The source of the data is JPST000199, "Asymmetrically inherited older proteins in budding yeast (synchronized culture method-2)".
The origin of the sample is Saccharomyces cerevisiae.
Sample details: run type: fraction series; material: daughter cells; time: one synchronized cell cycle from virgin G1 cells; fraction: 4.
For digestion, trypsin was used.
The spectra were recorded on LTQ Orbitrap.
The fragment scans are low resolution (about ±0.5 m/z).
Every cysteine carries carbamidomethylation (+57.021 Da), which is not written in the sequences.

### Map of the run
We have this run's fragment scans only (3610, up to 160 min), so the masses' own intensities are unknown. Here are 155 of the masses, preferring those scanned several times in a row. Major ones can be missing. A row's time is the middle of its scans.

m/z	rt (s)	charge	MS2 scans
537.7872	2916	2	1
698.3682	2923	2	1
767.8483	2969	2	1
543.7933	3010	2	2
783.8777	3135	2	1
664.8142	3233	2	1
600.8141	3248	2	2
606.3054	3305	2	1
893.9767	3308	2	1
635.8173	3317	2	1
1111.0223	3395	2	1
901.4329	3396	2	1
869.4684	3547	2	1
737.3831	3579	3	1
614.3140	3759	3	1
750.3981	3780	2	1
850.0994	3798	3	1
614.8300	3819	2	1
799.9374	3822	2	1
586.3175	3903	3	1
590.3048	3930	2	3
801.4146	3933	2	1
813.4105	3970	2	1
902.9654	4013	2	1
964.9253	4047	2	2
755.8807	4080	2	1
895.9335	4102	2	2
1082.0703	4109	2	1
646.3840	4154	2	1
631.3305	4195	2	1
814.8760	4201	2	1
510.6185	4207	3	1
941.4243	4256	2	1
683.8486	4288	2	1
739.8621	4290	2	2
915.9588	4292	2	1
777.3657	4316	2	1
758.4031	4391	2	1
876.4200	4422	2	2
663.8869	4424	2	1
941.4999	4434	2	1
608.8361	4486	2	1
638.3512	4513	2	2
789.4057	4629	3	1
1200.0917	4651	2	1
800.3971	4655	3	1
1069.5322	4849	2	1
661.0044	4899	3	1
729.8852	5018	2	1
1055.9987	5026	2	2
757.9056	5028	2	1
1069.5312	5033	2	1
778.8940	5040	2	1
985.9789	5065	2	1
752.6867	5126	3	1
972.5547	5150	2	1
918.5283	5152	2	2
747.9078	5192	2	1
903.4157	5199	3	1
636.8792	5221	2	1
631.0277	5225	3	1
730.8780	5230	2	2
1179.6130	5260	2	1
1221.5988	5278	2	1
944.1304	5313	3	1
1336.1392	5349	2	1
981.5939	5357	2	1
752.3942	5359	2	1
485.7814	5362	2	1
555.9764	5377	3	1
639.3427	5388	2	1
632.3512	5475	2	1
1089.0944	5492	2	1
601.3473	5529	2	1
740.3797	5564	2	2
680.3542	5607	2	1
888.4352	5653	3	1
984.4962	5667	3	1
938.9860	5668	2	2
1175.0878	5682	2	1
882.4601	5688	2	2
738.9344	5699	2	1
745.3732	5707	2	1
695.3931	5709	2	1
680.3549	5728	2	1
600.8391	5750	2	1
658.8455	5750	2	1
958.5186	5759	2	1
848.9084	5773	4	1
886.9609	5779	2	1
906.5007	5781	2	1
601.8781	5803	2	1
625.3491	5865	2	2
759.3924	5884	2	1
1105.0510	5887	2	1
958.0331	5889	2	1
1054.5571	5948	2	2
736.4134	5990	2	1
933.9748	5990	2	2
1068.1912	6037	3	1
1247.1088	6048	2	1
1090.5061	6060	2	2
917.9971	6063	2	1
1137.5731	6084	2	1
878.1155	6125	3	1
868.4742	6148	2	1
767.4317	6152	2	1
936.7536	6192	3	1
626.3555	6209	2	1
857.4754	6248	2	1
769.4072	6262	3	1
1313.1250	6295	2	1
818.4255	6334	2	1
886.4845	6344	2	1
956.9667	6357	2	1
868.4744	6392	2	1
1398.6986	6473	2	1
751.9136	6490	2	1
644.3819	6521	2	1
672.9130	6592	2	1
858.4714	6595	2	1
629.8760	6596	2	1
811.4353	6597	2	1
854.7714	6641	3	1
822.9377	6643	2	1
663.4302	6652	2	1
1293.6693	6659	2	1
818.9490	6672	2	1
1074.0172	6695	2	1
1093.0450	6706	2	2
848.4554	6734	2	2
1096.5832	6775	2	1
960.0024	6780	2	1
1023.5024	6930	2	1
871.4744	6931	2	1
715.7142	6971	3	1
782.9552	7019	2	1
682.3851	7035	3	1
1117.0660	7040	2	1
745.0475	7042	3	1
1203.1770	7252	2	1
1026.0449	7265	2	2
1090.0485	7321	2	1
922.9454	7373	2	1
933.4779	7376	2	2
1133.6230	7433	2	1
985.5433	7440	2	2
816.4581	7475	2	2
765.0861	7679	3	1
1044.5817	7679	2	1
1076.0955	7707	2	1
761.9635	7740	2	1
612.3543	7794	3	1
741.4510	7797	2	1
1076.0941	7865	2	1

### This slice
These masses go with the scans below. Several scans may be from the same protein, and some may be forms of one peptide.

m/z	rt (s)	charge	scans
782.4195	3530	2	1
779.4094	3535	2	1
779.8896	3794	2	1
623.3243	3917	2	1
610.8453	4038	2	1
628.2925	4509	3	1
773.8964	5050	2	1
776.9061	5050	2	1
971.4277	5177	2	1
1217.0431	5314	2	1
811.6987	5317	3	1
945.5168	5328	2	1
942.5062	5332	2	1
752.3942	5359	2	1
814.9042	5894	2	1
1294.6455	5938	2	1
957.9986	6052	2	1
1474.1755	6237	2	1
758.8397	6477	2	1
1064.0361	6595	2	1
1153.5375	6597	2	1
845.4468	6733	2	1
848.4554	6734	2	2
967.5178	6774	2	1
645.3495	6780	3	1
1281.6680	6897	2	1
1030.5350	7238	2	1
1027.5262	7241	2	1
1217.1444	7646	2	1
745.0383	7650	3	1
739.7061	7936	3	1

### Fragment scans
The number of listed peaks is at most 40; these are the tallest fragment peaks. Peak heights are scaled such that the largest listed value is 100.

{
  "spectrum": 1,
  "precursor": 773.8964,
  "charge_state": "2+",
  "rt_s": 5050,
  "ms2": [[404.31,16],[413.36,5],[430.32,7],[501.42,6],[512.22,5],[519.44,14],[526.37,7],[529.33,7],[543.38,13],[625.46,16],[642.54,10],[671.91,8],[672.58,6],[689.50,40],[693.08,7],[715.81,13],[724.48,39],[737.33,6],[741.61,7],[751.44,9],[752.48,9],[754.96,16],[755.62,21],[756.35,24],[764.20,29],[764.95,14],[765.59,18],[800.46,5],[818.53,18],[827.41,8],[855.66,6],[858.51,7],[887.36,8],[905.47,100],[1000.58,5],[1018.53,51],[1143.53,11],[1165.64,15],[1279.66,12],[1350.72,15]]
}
First choice: VPANFISEGLDQTR
Match probability: 99%
Labelled peaks: 404.31 y3; 512.22 b5-NH3; 519.44 y4; 529.33 b5; 625.46 b6-NH3; 642.54 b6; 689.50 y6; 724.48 y13²⁺; 764.95 precursor-H2O²⁺; 800.46 y7-H2O; 818.53 y7; 858.51 b8; 905.47 y8; 1018.53 y9; 1143.53 b11; 1165.64 y10; 1279.66 y11; 1350.72 y12

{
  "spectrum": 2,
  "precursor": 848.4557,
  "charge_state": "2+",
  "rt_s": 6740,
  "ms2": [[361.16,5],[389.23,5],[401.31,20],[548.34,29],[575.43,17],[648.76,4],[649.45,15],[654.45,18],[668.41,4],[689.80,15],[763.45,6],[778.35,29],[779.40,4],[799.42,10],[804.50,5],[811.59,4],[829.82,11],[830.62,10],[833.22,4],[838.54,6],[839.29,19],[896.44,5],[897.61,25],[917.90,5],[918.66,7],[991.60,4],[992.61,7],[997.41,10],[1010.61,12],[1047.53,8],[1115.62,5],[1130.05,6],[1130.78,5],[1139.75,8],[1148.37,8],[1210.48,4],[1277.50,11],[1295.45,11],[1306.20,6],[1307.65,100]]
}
First choice: IGFAPAEILETFPER[Label:13C(6)]
Match probability: 99%
Labelled peaks: 361.16 a4; 654.45 y11²⁺; 668.41 b7-H2O; 689.80 y12²⁺; 763.45 y13²⁺; 799.42 b8; 839.29 precursor-H2O²⁺; 897.61 y7; 992.61 y8-H2O; 1010.61 y8; 1139.75 y9; 1307.65 y11

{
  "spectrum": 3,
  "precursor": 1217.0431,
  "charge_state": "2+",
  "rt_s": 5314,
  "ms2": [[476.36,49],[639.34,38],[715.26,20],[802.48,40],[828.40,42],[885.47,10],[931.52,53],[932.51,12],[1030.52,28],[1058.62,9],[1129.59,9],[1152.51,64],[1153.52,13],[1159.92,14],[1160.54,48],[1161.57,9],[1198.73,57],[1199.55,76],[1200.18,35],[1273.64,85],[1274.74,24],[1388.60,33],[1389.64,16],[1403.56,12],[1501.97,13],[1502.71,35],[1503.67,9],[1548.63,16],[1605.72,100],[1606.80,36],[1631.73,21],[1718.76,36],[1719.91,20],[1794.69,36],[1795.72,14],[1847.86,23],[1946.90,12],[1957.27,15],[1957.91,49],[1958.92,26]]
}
First choice: YHGEVEIGCDGSVVEYYPGFR
Match probability: 99%
Labelled peaks: 476.36 y4; 639.34 y5; 715.26 b6; 802.48 y6; 828.40 b7; 885.47 b8; 931.52 y7; 932.51 y7 13C; 1030.52 y8; 1129.59 y9; 1160.54 b10; 1161.57 b10 13C; 1199.55 b11-H2O or y10-NH3; 1273.64 y11; 1274.74 y11 13C; 1388.60 y12; 1389.64 y12 13C; 1403.56 b13; 1502.71 b14; 1503.67 b14 13C; 1548.63 y13; 1605.72 y14; 1606.80 y14 13C; 1631.73 b15; 1718.76 y15; 1719.91 y15 13C; 1794.69 b16; 1795.72 b16 13C; 1847.86 y16; 1946.90 y17; 1957.91 b17; 1958.92 b17 13C

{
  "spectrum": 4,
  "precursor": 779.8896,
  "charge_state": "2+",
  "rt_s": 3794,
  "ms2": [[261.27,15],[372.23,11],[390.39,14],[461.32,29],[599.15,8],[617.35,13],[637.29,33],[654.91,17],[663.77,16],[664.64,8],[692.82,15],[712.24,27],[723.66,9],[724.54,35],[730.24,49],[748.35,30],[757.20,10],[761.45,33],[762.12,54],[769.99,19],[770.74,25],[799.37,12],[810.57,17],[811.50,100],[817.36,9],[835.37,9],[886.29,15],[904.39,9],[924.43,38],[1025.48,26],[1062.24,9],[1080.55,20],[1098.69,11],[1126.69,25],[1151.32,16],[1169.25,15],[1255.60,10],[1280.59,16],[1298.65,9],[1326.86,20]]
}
First choice: TMAETTISSGLAENK[Label:13C(6)]
Match probability: 99%
Labelled peaks: 617.35 b6-H2O; 637.29 y6; 654.91 y13-H2O²⁺; 663.77 y13²⁺; 724.54 y7; 730.24 b7-H2O; 748.35 b7; 770.74 precursor-H2O²⁺; 811.50 y8; 817.36 b8-H2O; 835.37 b8; 904.39 b9-H2O; 924.43 y9; 1025.48 y10; 1126.69 y11; 1255.60 y12; 1326.86 y13

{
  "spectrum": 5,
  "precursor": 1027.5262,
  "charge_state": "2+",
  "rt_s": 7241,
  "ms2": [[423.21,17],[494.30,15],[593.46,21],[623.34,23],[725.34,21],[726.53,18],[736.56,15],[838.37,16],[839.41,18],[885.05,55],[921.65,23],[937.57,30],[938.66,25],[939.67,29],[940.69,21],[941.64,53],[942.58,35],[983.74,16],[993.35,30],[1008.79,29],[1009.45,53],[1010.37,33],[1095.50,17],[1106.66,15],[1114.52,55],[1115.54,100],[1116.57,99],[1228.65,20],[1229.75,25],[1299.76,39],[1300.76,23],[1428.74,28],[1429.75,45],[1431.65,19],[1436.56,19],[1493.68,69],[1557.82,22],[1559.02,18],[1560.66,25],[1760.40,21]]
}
First choice: TAIFQGSNELEQIESIFK
Match probability: 99%
Labelled peaks: 494.30 y4; 623.34 y5; 736.56 y6; 885.05 y15²⁺; 941.64 y16²⁺; 993.35 y8; 1106.66 y9; 1431.65 b13; 1436.56 y12; 1493.68 y13; 1560.66 b14

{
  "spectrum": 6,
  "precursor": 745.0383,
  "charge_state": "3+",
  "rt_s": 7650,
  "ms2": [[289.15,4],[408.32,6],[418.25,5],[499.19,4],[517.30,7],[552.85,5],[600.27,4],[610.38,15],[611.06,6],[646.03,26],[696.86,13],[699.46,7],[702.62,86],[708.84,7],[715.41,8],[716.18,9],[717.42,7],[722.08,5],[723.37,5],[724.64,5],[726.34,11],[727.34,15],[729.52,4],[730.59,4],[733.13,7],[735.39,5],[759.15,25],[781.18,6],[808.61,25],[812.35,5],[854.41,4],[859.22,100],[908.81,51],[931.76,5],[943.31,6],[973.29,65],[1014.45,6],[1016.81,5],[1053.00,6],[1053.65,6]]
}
First choice: AGCEVTVLLADLHAFLDNM[Oxidation]K
Match probability: 98%
Labelled peaks: 289.15 b3; 408.32 y3; 418.25 b4; 517.30 b5; 552.85 y9²⁺; 610.38 y10²⁺; 646.03 y11²⁺; 699.46 b7-H2O; 702.62 y12²⁺; 726.34 b14²⁺; 759.15 y13²⁺; 808.61 y14²⁺; 854.41 y7; 859.22 y15²⁺; 908.81 y16²⁺; 973.29 y17²⁺; 1014.45 b10; 1053.00 y18²⁺

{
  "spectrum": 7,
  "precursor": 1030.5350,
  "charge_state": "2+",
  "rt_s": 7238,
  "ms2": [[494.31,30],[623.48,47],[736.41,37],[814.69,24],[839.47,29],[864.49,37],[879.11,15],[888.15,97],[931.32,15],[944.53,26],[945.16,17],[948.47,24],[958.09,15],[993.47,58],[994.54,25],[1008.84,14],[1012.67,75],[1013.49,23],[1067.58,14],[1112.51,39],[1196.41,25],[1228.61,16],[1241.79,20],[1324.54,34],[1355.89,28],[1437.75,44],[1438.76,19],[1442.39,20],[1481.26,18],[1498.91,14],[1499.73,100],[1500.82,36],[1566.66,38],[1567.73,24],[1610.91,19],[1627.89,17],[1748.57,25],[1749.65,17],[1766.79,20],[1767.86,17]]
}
Against scan 5, this peptide measures about 6.02 Da heavier. Shifted by that mass, divided by the ion's charge: that scan's y9 to 1112.51, y13 to 1499.73, y15²⁺ to 888.15, y16²⁺ to 944.53.
First choice: TAIFQGSNELEQIESIFK[Label:13C(6)]
Match probability: 90%
Labelled peaks: 814.69 y14²⁺; 879.11 y15-H2O²⁺; 888.15 y15²⁺; 931.32 b9-NH3; 944.53 y16²⁺; 948.47 b9; 1112.51 y9; 1241.79 y10; 1355.89 y11; 1499.73 y13; 1500.82 y13 13C; 1610.91 y14-NH3; 1627.89 y14

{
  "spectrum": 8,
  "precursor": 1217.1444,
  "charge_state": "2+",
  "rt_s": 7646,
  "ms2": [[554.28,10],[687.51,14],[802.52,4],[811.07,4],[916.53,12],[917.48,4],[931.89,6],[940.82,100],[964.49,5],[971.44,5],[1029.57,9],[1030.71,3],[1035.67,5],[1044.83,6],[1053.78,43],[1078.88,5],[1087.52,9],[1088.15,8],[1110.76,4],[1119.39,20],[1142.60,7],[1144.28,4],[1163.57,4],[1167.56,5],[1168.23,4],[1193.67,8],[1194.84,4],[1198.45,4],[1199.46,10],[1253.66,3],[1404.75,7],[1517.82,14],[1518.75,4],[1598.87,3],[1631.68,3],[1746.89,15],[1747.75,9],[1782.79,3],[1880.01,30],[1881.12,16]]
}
First choice: VPMPEPPSSLQQLINDWQLIK
Match probability: 99%
Labelled peaks: 554.28 b5; 687.51 y5; 802.52 y6; 916.53 y7; 917.48 y7 13C; 940.82 y16²⁺; 1029.57 y8; 1030.71 y8 13C; 1035.67 b10; 1053.78 y18²⁺; 1119.39 y19²⁺; 1142.60 y9; 1163.57 b11; 1167.56 y20²⁺; 1253.66 y10-NH3; 1404.75 b13; 1517.82 b14; 1518.75 b14 13C; 1598.87 y13; 1746.89 b16; 1747.75 b16 13C; 1880.01 y16; 1881.12 y16 13C

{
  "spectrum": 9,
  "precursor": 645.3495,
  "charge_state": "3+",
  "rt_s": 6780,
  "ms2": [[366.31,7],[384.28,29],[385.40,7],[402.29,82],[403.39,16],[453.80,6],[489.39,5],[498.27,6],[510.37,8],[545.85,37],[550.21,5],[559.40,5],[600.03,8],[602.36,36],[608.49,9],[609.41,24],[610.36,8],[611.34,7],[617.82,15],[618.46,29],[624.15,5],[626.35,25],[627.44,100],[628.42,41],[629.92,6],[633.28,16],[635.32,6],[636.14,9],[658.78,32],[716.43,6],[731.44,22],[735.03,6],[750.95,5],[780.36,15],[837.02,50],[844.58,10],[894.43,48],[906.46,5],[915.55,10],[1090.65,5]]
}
First choice: NDNHIIQAIALLDQLDK
Match probability: 99%
Labelled peaks: 366.31 y6²⁺; 453.80 b8²⁺; 510.37 b9²⁺; 545.85 b10²⁺; 602.36 b11²⁺; 618.46 y5; 658.78 b12²⁺; 716.43 b13²⁺; 731.44 y6; 780.36 b14²⁺; 837.02 b15²⁺; 844.58 y7; 894.43 b16²⁺; 906.46 b8; 915.55 y8; 1090.65 b10

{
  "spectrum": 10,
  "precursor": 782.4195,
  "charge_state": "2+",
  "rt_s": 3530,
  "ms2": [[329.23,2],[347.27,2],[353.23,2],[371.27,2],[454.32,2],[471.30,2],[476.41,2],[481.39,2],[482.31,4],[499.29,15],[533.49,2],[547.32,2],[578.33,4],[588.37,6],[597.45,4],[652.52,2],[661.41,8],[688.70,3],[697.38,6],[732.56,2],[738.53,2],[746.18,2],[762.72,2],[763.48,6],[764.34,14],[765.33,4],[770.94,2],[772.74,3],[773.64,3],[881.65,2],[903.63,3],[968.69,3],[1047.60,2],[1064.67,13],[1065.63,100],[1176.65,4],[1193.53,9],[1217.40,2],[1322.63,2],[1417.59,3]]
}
First choice: VAAEQPSTLNAESIK[Label:13C(6)]
Match probability: 99%
Labelled peaks: 371.27 b4; 471.30 a5; 481.39 b5-H2O; 499.29 b5; 578.33 b6-H2O; 588.37 y11-H2O²⁺; 597.45 y11²⁺; 697.38 y13²⁺; 763.48 y7-NH3; 881.65 y8; 968.69 y9; 1047.60 y10-H2O; 1064.67 b11-H2O; 1065.63 y10; 1176.65 y11-NH3; 1193.53 y11 or b12-H2O

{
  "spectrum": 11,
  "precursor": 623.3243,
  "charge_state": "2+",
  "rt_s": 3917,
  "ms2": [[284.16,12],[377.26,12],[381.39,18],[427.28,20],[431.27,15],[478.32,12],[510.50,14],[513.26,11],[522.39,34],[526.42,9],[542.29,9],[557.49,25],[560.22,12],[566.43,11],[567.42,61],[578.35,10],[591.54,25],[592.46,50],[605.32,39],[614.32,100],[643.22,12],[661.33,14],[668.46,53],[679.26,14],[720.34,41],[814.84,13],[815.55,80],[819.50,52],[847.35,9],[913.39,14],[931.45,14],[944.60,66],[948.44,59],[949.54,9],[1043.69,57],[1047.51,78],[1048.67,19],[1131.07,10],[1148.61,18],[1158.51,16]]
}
First choice: TTVEFTGESLR[Label:13C(6)]
Match probability: 99%
Labelled peaks: 284.16 b3-H2O or y5²⁺; 381.39 y3; 431.27 b4; 510.50 y4; 522.39 y9²⁺; 567.42 y5; 578.35 b5; 614.32 precursor-H2O²⁺; 661.33 b6-H2O; 668.46 y6; 815.55 y7; 944.60 y8; 1043.69 y9; 1047.51 b10-H2O; 1048.67 b10-H2O 13C

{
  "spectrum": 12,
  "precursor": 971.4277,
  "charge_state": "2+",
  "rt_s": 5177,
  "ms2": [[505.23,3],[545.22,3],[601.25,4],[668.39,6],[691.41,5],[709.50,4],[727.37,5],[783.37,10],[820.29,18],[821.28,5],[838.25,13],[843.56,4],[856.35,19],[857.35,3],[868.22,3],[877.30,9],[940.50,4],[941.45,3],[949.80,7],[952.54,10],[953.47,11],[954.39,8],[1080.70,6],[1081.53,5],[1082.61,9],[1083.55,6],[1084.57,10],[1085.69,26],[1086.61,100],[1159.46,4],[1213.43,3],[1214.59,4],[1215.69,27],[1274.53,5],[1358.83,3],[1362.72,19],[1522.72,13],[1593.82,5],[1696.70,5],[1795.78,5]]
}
First choice: STCACFEPSLDYCVVK[Label:13C(6)]
Match probability: 90%
Labelled peaks: 727.37 b6; 838.25 b7-H2O; 856.35 b7; 857.35 b7 13C; 877.30 y14²⁺; 953.47 b8; 954.39 b8 13C; 1086.61 y9; 1215.69 y10; 1362.72 y11; 1522.72 y12; 1593.82 y13

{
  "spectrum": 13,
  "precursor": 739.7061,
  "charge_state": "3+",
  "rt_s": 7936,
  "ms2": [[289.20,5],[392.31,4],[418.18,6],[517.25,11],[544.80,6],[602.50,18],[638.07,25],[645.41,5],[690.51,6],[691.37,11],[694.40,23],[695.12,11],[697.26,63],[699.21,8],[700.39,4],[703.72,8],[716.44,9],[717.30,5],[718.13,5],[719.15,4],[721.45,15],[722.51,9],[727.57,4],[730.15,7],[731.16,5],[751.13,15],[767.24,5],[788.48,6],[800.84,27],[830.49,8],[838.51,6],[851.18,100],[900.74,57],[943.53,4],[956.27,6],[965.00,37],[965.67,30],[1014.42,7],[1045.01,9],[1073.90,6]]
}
Compared with scan 6, the neutral mass is about 16.00 Da lighter. Shared peaks include scan 6's b3, b4, b5 and b10. Moved by the same mass, divided by the ion's charge: that scan's y3 to 392.31, y7 to 838.51, y9²⁺ to 544.80, y10²⁺ to 602.50, y11²⁺ to 638.07.
First choice: AGCEVTVLLADLHAFLDNMK
Match probability: 99%
Labelled peaks: 289.20 b3; 392.31 y3; 418.18 b4; 517.25 b5; 544.80 y9²⁺; 602.50 y10²⁺; 638.07 y11²⁺; 690.51 b13²⁺; 694.40 y12²⁺; 697.26 y18³⁺; 716.44 y19³⁺; 751.13 y13²⁺; 767.24 y6; 800.84 y14²⁺; 830.49 b8; 838.51 y7; 851.18 y15²⁺; 900.74 y16²⁺; 943.53 b9; 965.00 y17²⁺; 1014.42 b10; 1045.01 y18²⁺; 1073.90 y19²⁺

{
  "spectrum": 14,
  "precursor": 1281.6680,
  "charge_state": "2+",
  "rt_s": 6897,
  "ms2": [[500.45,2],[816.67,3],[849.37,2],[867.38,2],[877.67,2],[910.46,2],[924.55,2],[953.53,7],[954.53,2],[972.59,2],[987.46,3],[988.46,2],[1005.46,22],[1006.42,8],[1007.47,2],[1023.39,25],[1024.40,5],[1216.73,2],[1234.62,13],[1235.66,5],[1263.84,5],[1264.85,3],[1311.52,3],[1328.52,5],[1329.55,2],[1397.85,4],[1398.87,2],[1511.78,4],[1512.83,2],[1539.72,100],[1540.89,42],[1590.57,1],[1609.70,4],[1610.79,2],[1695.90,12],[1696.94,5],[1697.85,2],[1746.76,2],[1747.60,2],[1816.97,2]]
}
First choice: YIDFQTVGVPPEIMGVGPAYAIPK
Match probability: 90%
Labelled peaks: 849.37 b7-H2O; 867.38 b7; 972.59 y10; 1005.46 b9-H2O; 1023.39 b9; 1024.40 b9 13C; 1539.72 y15; 1540.89 y15 13C; 1695.90 y17; 1696.94 y17 13C; 1746.76 b16; 1747.60 b16 13C

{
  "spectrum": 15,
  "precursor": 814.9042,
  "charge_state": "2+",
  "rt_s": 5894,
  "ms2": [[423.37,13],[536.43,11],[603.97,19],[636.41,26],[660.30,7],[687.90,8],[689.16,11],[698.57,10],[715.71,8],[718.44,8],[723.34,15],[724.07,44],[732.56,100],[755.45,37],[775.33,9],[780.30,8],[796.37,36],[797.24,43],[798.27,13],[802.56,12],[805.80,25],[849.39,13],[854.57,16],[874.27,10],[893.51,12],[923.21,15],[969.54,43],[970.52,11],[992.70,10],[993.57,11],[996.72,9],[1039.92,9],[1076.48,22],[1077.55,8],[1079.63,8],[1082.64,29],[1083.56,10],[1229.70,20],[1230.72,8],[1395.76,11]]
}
First choice: SPSQFIDVLCETAR[Label:13C(6)]
Match probability: 90%
Labelled peaks: 660.30 b6; 755.45 y6; 775.33 b7; 805.80 precursor-H2O²⁺; 854.57 y7; 969.54 y8; 1082.64 y9; 1083.56 y9 13C; 1229.70 y10; 1230.72 y10 13C

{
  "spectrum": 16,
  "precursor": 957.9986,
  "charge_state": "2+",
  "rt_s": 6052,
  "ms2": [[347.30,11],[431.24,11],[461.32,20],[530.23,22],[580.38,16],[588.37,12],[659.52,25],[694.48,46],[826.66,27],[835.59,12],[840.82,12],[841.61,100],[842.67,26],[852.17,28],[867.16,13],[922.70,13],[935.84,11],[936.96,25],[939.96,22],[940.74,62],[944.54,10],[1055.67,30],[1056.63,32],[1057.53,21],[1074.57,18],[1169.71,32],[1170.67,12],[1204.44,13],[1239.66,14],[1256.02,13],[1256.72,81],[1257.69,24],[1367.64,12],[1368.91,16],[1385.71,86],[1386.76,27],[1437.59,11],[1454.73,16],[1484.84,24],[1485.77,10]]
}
First choice: APDFVESNTIFNLNTVK[Label:13C(6)]
Match probability: 99%
Labelled peaks: 431.24 b4; 530.23 b5; 580.38 y5; 694.48 y6; 841.61 y7; 842.67 y7 13C; 922.70 y16²⁺; 944.54 b9-NH3; 1055.67 y9; 1056.63 b10-H2O; 1074.57 b10; 1169.71 y10; 1170.67 y10 13C; 1239.66 y11-NH3; 1256.72 y11; 1257.69 y11 13C; 1385.71 y12; 1386.76 y12 13C; 1484.84 y13; 1485.77 y13 13C

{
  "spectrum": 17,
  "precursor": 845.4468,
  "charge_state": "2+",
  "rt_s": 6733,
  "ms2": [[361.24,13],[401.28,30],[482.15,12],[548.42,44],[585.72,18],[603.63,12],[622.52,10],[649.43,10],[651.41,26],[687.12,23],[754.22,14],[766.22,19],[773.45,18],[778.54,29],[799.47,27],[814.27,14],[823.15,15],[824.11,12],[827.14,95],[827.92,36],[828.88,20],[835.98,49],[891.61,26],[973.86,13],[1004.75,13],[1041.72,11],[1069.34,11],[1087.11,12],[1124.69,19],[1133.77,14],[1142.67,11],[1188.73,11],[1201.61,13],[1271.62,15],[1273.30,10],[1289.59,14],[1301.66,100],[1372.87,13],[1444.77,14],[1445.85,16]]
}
Relative to scan 2, this peptide measures about 6.02 Da lighter. Shared peaks include scan 2's b8. Shifted by that mass, divided by the ion's charge: that scan's y7 to 891.61, y8 to 1004.75, y9 to 1133.77, y11 to 1301.66, y11²⁺ to 651.41.
First choice: IGFAPAEILETFPER
Match probability: 99%
Labelled peaks: 361.24 a4; 401.28 y3; 548.42 y4; 649.43 y5; 651.41 y11²⁺; 687.12 y12²⁺; 778.54 y6; 799.47 b8; 835.98 precursor-H2O²⁺; 891.61 y7; 1004.75 y8; 1041.72 b10; 1124.69 b11-H2O; 1133.77 y9; 1142.67 b11; 1271.62 b12-H2O; 1289.59 b12; 1301.66 y11; 1372.87 y12

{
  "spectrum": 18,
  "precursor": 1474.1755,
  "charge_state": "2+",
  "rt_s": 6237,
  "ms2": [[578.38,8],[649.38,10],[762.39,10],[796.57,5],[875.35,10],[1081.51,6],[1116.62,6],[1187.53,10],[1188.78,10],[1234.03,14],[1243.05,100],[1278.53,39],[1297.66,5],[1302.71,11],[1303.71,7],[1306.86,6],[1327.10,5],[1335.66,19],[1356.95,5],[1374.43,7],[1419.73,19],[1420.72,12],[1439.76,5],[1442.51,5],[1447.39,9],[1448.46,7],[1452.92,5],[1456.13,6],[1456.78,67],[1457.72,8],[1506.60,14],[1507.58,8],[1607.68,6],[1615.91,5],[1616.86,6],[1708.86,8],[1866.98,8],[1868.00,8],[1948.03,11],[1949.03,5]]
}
First choice: MFNAPSDTGCGTTTSGGTESLLLACLSAK
Match probability: 90%
Labelled peaks: 578.38 y5; 649.38 y6; 762.39 y7; 875.35 y8; 1081.51 b10; 1187.53 y11-NH3; 1234.03 y25-H2O²⁺ or y25-NH3²⁺; 1243.05 y25²⁺; 1278.53 y26²⁺; 1419.73 y14; 1420.72 y14 13C; 1506.60 y15; 1507.58 y15 13C; 1607.68 y16; 1708.86 y17; 1866.98 y19; 1868.00 y19 13C

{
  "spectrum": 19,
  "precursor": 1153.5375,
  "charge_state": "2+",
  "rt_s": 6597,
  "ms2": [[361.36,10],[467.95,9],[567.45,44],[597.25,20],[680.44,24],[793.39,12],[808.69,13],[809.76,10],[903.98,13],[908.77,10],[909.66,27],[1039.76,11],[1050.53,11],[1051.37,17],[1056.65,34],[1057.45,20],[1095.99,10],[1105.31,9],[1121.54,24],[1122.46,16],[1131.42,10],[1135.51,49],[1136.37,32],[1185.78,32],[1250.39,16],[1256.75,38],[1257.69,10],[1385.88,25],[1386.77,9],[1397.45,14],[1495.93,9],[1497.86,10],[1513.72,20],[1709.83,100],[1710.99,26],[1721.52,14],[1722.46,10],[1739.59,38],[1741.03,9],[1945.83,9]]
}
First choice: CCFEPVQEAEFTQISLWR[Label:13C(6)]
Match probability: 99%
Labelled peaks: 467.95 b3; 567.45 y4; 597.25 b4; 680.44 y5; 793.39 b6; 808.69 y6; 909.66 y7; 1039.76 y8-NH3; 1050.53 b8; 1056.65 y8; 1121.54 b9; 1122.46 b9 13C; 1185.78 y9; 1250.39 b10; 1256.75 y10; 1257.69 y10 13C; 1385.88 y11; 1386.77 y11 13C; 1397.45 b11; 1495.93 y12-H2O; 1513.72 y12; 1709.83 y14; 1710.99 y14 13C; 1739.59 b14

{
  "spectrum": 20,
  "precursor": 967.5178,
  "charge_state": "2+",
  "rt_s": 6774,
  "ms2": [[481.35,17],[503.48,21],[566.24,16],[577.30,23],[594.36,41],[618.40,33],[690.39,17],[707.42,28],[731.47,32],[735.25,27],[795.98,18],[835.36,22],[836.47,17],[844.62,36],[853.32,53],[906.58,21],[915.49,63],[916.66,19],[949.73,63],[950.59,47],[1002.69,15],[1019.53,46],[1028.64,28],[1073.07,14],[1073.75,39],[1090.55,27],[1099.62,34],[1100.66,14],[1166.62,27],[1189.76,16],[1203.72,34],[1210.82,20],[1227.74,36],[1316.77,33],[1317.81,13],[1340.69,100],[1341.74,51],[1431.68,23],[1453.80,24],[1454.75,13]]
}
Same neutral mass as scan 9, at another charge and at about the same time. Shared peaks include that scan's b8, b10, y5, y6, y7 and y8.
First choice: NDNHIIQAIALLDQLDK
Match probability: 99%
Labelled peaks: 481.35 b4; 503.48 y4; 566.24 a5; 577.30 b5-NH3; 594.36 b5; 618.40 y5; 690.39 b6-NH3; 707.42 b6; 731.47 y6; 795.98 y14²⁺; 835.36 b7; 844.62 y7; 853.32 y15²⁺; 906.58 b8; 915.49 y8; 916.66 y8 13C; 1019.53 b9; 1028.64 y9; 1090.55 b10; 1099.62 y10; 1100.66 y10 13C; 1203.72 b11; 1227.74 y11; 1316.77 b12; 1317.81 b12 13C; 1340.69 y12; 1341.74 y12 13C; 1431.68 b13; 1453.80 y13; 1454.75 y13 13C

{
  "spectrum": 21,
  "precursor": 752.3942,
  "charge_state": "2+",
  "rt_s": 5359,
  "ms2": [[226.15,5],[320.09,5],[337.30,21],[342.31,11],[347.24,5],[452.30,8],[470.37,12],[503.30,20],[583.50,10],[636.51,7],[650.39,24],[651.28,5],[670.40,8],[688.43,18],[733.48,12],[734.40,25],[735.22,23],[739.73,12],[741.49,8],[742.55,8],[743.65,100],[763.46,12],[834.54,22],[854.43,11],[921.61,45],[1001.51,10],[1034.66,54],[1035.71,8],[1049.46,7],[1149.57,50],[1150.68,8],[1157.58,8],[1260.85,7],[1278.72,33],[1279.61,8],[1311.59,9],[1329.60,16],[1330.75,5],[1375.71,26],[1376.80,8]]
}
First choice: KPEDLSALFGVGDR
Match probability: 99%
Labelled peaks: 226.15 b2; 337.30 b3-H2O; 347.24 y3; 452.30 b4-H2O; 470.37 b4; 503.30 y5; 583.50 b5; 650.39 y6; 651.28 y6 13C; 670.40 b6; 688.43 y13²⁺; 741.49 b7; 743.65 precursor-H2O²⁺; 763.46 y7; 834.54 y8; 854.43 b8; 921.61 y9; 1001.51 b9; 1034.66 y10; 1035.71 y10 13C; 1149.57 y11; 1150.68 y11 13C; 1157.58 b11; 1260.85 y12-H2O; 1278.72 y12; 1279.61 y12 13C; 1311.59 b13-H2O; 1329.60 b13; 1330.75 b13 13C; 1375.71 y13; 1376.80 y13 13C

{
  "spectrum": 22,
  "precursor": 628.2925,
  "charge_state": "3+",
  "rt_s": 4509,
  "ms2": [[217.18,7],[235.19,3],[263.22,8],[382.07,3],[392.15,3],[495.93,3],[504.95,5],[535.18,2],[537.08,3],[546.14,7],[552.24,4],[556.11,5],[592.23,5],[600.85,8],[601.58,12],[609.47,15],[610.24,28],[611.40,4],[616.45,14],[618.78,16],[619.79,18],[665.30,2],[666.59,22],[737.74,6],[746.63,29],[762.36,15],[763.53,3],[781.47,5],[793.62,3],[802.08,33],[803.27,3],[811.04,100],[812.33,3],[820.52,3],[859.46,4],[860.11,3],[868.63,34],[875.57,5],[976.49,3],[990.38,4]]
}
First choice: FDECIQNTITDHYVK
Match probability: 99%
Labelled peaks: 235.19 a2; 263.22 b2; 392.15 b3; 495.93 b8-H2O²⁺; 504.95 b8²⁺; 552.24 b4; 600.85 y10-H2O²⁺; 610.24 y10²⁺; 665.30 b5; 666.59 y11²⁺; 746.63 y12²⁺; 762.36 y6; 763.53 y6 13C; 802.08 y13-H2O²⁺; 811.04 y13²⁺; 868.63 y14²⁺; 875.57 y7; 976.49 y8; 990.38 b8-H2O

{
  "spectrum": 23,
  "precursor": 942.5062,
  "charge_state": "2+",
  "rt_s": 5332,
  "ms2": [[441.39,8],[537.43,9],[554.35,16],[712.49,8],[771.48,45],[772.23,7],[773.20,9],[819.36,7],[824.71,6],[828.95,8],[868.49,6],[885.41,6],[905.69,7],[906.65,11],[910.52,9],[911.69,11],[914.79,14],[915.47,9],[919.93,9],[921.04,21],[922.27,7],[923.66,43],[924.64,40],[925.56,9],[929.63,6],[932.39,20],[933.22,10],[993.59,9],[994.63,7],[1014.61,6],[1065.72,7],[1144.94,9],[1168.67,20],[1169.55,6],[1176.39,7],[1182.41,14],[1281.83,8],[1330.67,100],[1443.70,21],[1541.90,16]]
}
First choice: INNVIPTTVLSVDEQNK
Match probability: 90%
Labelled peaks: 441.39 b4; 537.43 b5-NH3; 554.35 b5; 819.36 y7; 828.95 y15²⁺; 915.47 y8-NH3; 932.39 y8; 933.22 y8 13C; 1014.61 y9-NH3; 1065.72 b10; 1330.67 y12; 1443.70 y13

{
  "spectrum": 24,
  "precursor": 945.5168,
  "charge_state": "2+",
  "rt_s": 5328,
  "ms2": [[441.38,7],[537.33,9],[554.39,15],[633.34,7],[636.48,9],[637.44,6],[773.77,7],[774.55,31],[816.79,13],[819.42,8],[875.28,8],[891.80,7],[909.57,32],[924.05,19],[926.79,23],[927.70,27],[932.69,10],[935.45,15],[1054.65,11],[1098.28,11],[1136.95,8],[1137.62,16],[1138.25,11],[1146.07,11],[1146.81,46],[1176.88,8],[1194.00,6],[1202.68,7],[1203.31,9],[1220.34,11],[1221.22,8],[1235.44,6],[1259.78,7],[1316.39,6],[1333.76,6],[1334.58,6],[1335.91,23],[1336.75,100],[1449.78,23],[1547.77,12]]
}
Against scan 23, the neutral mass is about 6.02 Da heavier. Recurring here: scan 23's b4 and b5. Shifted by that mass: that scan's y12 to 1336.75, y13 to 1449.78.
First choice: INNVIPTTVLSVDEQNK[Label:13C(6)]
Match probability: 65%
Other candidates: another sequence or form (35%)
Labelled peaks: 441.38 b4; 537.33 b5-NH3; 554.39 b5; 633.34 b6-H2O; 935.45 b9-NH3; 1336.75 y12; 1449.78 y13

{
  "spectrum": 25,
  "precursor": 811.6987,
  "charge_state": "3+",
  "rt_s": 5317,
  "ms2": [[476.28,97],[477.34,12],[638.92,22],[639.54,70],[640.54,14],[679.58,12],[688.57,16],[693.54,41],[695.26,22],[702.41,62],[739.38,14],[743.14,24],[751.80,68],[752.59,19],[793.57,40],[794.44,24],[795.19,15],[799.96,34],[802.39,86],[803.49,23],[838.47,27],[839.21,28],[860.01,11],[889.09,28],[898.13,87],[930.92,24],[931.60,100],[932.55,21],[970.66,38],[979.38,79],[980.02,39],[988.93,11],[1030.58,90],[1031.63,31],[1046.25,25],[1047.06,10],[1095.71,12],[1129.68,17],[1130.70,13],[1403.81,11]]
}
Same neutral mass as scan 3, in a different charge state and at about the same time. The peaks in common include that scan's b13, y4, y5, y6, y7, y8 and y9.
First choice: YHGEVEIGCDGSVVEYYPGFR
Match probability: 90%
Labelled peaks: 476.28 y4; 477.34 y4 13C; 639.54 y5; 640.54 y5 13C; 693.54 b13-H2O²⁺; 695.26 y12²⁺; 702.41 b13²⁺; 743.14 b14-H2O²⁺; 751.80 b14²⁺; 802.39 y6; 860.01 y15²⁺; 889.09 b16-H2O²⁺; 898.13 b16²⁺; 931.60 y7; 932.55 y7 13C; 970.66 b17-H2O²⁺; 979.38 b17²⁺; 1030.58 y8; 1031.63 y8 13C; 1129.68 y9; 1130.70 y9 13C; 1403.81 b13

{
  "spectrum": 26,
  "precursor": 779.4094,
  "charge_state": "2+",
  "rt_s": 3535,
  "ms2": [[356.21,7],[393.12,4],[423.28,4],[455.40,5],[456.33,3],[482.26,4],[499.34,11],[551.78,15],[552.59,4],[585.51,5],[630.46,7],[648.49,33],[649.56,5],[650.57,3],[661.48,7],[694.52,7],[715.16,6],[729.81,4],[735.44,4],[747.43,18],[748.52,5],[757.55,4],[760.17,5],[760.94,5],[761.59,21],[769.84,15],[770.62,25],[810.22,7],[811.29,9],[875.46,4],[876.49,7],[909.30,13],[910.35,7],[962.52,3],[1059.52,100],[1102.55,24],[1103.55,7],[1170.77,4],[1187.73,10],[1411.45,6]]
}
Compared with scan 10, the neutral mass is about 6.02 Da lighter. Recurring here: that scan's b5. Moved by the same mass, divided by the ion's charge: scan 10's y8 to 875.46, y9 to 962.52, y10 to 1059.52, y13²⁺ to 694.52.
First choice: VAAEQPSTLNAESIK
Match probability: 99%
Labelled peaks: 482.26 b5-NH3; 499.34 b5; 661.48 y6; 694.52 y13²⁺; 757.55 y7-NH3; 770.62 precursor-H2O²⁺; 875.46 y8; 962.52 y9; 1059.52 y10; 1170.77 y11-NH3; 1187.73 y11

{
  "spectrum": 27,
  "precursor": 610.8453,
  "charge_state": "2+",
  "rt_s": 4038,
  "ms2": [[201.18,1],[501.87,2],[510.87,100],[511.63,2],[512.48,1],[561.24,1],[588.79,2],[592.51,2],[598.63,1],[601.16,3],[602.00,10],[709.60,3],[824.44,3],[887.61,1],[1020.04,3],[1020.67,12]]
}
First choice: VTPVDGLEGTVK[Label:13C(6)]
Match probability: 90%
Labelled peaks: 201.18 b2; 510.87 y10²⁺; 602.00 precursor-H2O²⁺; 709.60 y7; 824.44 y8; 1020.67 y10

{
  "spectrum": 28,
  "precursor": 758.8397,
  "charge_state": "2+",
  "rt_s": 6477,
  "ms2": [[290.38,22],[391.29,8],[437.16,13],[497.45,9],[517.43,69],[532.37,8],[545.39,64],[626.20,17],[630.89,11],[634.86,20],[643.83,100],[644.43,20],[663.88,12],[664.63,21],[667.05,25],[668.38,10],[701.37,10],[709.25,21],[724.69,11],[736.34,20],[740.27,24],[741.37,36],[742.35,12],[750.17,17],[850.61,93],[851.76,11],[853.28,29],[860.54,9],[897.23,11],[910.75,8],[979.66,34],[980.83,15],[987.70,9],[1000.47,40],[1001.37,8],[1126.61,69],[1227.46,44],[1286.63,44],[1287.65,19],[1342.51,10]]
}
First choice: VMCFEWFNIDR
Match probability: 99%
Labelled peaks: 290.38 y2; 391.29 b3; 517.43 y4; 634.86 y9-H2O²⁺; 643.83 y9²⁺; 664.63 y5; 709.25 y10²⁺; 750.17 precursor-H2O²⁺; 850.61 y6; 851.76 y6 13C; 853.28 b6; 979.66 y7; 980.83 y7 13C; 1000.47 b7; 1001.37 b7 13C; 1126.61 y8; 1227.46 b9; 1286.63 y9; 1287.65 y9 13C; 1342.51 b10

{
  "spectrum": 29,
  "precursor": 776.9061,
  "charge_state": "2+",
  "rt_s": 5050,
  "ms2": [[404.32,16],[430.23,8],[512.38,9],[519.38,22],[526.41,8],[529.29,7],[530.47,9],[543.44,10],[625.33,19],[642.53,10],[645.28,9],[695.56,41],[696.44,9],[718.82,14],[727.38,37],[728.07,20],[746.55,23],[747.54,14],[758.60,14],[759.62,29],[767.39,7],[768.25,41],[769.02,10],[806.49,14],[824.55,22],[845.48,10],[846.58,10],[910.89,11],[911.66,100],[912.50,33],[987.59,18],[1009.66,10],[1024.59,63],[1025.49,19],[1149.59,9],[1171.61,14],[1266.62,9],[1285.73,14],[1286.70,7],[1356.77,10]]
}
Against scan 1, this peptide measures about 6.02 Da heavier. Shared peaks include that scan's b5 and b6. Moved by the same mass: that scan's y6 to 695.56, y7 to 824.55, y8 to 911.66, y9 to 1024.59, y10 to 1171.61.
First choice: VPANFISEGLDQTR[Label:13C(6)]
Match probability: 99%
Labelled peaks: 512.38 b5-NH3; 529.29 b5; 625.33 b6-NH3; 642.53 b6; 695.56 y6; 696.44 y6 13C; 727.38 y13²⁺; 768.25 precursor-H2O²⁺; 806.49 y7-H2O; 824.55 y7; 911.66 y8; 912.50 y8 13C; 1024.59 y9; 1025.49 y9 13C; 1171.61 y10; 1285.73 y11; 1286.70 y11 13C; 1356.77 y12

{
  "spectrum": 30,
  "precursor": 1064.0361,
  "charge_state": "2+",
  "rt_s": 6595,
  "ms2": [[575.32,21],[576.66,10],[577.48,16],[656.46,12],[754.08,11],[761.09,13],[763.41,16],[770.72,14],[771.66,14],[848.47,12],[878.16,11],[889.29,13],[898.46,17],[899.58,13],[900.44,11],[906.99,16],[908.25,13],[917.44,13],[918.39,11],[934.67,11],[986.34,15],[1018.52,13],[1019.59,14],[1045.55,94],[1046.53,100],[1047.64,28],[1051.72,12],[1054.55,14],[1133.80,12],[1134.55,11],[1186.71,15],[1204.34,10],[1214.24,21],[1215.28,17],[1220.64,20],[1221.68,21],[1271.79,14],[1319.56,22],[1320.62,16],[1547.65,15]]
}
First choice: YGCTVQVVSDGLSAISTLEK
Match probability: 90%
Labelled peaks: 577.48 y5; 848.47 y8; 889.29 b8-H2O; 1018.52 y10; 1133.80 y11; 1220.64 y12; 1319.56 y13; 1320.62 y13 13C

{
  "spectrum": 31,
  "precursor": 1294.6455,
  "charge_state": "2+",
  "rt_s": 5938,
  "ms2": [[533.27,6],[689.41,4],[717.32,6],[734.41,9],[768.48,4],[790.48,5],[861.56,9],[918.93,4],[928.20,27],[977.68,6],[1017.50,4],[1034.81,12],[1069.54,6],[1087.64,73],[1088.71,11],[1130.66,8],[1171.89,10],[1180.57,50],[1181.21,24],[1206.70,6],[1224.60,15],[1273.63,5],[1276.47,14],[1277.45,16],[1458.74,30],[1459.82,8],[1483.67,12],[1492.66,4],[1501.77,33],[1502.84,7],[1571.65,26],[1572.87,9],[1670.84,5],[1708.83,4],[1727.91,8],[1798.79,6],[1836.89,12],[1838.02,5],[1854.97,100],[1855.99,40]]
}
First choice: LDYENVPSVIFSHPEAGSIGISEK
Match probability: 99%
Labelled peaks: 533.27 y5; 717.32 b6-NH3; 734.41 b6; 790.48 y8; 861.56 y9; 928.20 y18²⁺; 977.68 y19²⁺; 1017.50 b9; 1034.81 y20²⁺; 1069.54 y11-H2O; 1087.64 y11; 1088.71 y11 13C; 1130.66 b10; 1171.89 y22-H2O²⁺; 1180.57 y22²⁺; 1206.70 y12-H2O; 1224.60 y12; 1458.74 y14; 1459.82 y14 13C; 1483.67 b13-H2O; 1501.77 b13; 1502.84 b13 13C; 1670.84 y16; 1727.91 b15; 1798.79 b16; 1854.97 y18

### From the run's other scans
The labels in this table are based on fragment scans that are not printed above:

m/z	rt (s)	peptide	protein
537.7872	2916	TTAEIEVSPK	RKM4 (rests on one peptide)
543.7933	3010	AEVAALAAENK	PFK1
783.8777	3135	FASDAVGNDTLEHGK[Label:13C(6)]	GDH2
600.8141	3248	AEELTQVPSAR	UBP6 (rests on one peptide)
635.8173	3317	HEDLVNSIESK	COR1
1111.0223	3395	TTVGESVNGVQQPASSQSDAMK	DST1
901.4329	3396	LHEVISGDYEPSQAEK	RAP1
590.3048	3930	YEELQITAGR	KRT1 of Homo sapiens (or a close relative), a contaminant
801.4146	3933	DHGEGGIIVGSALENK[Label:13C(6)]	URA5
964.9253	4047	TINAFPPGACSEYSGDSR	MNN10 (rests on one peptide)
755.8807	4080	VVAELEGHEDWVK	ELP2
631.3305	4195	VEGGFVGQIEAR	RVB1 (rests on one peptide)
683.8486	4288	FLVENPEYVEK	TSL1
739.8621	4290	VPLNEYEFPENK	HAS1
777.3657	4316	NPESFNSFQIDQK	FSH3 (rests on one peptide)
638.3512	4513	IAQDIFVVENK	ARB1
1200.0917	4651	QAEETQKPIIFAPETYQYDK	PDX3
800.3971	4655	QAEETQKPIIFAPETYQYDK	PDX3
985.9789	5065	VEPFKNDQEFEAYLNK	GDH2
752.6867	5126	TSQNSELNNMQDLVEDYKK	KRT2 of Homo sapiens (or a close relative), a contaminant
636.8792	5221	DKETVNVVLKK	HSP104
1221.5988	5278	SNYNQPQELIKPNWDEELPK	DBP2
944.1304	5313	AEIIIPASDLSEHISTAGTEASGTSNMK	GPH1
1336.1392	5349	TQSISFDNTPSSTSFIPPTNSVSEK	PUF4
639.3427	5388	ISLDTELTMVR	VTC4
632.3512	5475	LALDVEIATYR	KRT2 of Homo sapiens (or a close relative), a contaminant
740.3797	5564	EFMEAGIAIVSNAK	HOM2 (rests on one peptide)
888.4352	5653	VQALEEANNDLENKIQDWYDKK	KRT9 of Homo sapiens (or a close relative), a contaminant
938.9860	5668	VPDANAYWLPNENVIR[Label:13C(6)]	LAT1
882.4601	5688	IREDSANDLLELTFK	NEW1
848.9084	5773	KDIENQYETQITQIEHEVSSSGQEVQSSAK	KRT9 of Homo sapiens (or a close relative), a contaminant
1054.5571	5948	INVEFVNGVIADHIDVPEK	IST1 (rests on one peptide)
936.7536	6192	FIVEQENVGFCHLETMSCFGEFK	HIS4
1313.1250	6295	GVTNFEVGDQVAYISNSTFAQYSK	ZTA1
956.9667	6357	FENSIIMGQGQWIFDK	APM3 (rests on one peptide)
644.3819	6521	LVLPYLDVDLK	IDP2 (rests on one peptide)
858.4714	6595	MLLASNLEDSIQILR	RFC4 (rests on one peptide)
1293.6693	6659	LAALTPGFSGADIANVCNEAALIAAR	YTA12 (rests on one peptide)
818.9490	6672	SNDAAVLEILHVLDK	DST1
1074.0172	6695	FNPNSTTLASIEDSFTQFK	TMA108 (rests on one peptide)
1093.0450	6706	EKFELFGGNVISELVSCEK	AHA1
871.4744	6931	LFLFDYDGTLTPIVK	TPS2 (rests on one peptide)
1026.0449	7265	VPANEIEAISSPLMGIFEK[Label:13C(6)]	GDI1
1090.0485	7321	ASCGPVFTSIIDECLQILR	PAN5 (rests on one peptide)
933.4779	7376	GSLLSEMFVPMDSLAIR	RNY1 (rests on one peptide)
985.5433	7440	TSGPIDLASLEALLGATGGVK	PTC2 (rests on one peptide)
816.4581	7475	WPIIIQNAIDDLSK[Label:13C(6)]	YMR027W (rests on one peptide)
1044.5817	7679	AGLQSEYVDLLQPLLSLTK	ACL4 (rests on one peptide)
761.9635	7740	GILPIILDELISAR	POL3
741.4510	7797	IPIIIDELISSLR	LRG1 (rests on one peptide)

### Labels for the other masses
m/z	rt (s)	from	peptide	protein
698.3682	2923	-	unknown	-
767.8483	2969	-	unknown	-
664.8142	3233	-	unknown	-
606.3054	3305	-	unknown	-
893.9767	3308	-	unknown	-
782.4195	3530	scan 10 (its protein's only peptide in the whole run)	VAAEQPSTLNAESIK[Label:13C(6)]	SMI1 (rests on one peptide)
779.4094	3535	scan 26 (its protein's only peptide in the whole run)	VAAEQPSTLNAESIK	SMI1 (rests on one peptide)
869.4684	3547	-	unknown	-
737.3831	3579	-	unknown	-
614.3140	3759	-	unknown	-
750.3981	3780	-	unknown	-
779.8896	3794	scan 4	TMAETTISSGLAENK[Label:13C(6)]	RRP12
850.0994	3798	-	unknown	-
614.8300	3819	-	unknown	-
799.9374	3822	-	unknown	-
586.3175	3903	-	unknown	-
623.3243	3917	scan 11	TTVEFTGESLR[Label:13C(6)]	VMA2
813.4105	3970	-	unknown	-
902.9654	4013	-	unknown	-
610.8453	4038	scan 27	VTPVDGLEGTVK[Label:13C(6)]	LPD1
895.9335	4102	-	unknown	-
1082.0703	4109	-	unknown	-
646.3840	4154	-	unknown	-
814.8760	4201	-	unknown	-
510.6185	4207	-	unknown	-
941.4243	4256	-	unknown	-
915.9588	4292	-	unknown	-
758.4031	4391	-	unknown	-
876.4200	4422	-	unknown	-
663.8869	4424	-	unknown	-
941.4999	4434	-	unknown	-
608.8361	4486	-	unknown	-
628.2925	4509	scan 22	FDECIQNTITDHYVK	GLR1
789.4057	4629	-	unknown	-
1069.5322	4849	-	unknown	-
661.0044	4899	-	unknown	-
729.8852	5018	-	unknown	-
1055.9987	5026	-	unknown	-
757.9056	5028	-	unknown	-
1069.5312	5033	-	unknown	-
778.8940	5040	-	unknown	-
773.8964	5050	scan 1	VPANFISEGLDQTR	ILS1
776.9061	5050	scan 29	VPANFISEGLDQTR[Label:13C(6)]	ILS1
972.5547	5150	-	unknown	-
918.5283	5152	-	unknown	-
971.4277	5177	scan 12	STCACFEPSLDYCVVK[Label:13C(6)]	URA2
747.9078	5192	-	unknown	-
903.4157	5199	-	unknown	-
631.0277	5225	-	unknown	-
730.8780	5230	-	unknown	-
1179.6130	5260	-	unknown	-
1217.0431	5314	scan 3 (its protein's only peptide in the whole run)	YHGEVEIGCDGSVVEYYPGFR	GLK1 (rests on one peptide)
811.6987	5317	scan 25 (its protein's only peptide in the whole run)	YHGEVEIGCDGSVVEYYPGFR	GLK1 (rests on one peptide)
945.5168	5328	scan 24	INNVIPTTVLSVDEQNK[Label:13C(6)] (uncertain)	RRP5, if the peptide is right
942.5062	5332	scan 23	INNVIPTTVLSVDEQNK	RRP5
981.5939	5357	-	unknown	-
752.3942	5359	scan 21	KPEDLSALFGVGDR	RRP5
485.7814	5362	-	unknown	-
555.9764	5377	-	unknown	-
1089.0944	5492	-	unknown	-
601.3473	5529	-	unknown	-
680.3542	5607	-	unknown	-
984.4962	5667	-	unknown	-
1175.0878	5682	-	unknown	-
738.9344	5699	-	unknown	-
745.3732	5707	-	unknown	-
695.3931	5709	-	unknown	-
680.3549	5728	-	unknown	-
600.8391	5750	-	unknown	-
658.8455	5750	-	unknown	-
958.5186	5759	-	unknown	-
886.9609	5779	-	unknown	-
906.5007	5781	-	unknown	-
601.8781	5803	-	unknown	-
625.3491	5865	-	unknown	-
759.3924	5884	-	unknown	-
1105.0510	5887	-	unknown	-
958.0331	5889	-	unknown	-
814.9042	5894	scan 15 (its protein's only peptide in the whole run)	SPSQFIDVLCETAR[Label:13C(6)]	TOM1 (rests on one peptide)
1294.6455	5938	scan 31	LDYENVPSVIFSHPEAGSIGISEK	GLR1
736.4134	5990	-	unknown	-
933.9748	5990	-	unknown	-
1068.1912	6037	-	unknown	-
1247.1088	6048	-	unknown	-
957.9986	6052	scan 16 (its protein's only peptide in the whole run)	APDFVESNTIFNLNTVK[Label:13C(6)]	COX1 (rests on one peptide)
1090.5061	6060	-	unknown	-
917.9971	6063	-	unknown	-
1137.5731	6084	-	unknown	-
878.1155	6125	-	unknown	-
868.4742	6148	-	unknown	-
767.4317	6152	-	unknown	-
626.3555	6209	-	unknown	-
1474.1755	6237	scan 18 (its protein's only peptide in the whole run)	MFNAPSDTGCGTTTSGGTESLLLACLSAK	DPL1 (rests on one peptide)
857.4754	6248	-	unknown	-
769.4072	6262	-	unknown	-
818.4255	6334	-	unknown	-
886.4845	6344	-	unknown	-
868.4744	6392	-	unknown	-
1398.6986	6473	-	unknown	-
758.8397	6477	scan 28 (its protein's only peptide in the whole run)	VMCFEWFNIDR	RRP1 (rests on one peptide)
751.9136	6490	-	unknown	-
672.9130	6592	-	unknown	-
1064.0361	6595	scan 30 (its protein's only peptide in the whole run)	YGCTVQVVSDGLSAISTLEK	SKN7 (rests on one peptide)
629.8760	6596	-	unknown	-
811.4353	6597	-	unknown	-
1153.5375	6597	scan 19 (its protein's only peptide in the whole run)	CCFEPVQEAEFTQISLWR[Label:13C(6)]	RSC9 (rests on one peptide)
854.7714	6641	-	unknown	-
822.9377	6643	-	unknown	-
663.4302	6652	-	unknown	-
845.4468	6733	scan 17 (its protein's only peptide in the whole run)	IGFAPAEILETFPER	BUD14 (rests on one peptide)
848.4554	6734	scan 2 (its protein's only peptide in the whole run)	IGFAPAEILETFPER[Label:13C(6)]	BUD14 (rests on one peptide)
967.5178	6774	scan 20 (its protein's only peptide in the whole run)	NDNHIIQAIALLDQLDK	NOP56 (rests on one peptide)
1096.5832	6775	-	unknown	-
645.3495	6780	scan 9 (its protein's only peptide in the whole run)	NDNHIIQAIALLDQLDK	NOP56 (rests on one peptide)
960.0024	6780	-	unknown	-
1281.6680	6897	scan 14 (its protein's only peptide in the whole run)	YIDFQTVGVPPEIMGVGPAYAIPK	POT1 (rests on one peptide)
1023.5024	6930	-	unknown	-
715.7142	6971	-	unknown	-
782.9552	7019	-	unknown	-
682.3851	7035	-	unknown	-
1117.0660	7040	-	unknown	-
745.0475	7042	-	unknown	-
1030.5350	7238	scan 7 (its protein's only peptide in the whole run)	TAIFQGSNELEQIESIFK[Label:13C(6)]	CTK1 (rests on one peptide)
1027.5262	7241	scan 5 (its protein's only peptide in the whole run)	TAIFQGSNELEQIESIFK	CTK1 (rests on one peptide)
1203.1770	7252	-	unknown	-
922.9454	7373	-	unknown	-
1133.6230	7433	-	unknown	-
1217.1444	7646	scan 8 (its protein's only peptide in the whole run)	VPMPEPPSSLQQLINDWQLIK	YML079W (rests on one peptide)
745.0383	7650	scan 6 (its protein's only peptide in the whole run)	AGCEVTVLLADLHAFLDNM[Oxidation]K	TYS1 (rests on one peptide)
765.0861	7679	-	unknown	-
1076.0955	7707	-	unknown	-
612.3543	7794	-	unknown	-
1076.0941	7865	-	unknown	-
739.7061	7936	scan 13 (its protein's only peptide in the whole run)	AGCEVTVLLADLHAFLDNMK	TYS1 (rests on one peptide)

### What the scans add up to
- Scans 21 and 23: 2 peptides of rRNA biogenesis protein RRP5 (RRP5, Q05022). These scans cover residues 1136-1152 and 1303-1316 of its 1729 residues. Scan 24 may belong here too.
- Scans 22 and 31: 2 peptides of Glutathione reductase (GLR1, P41921). These scans cover residues 236-250 and 367-390 of its 483 residues.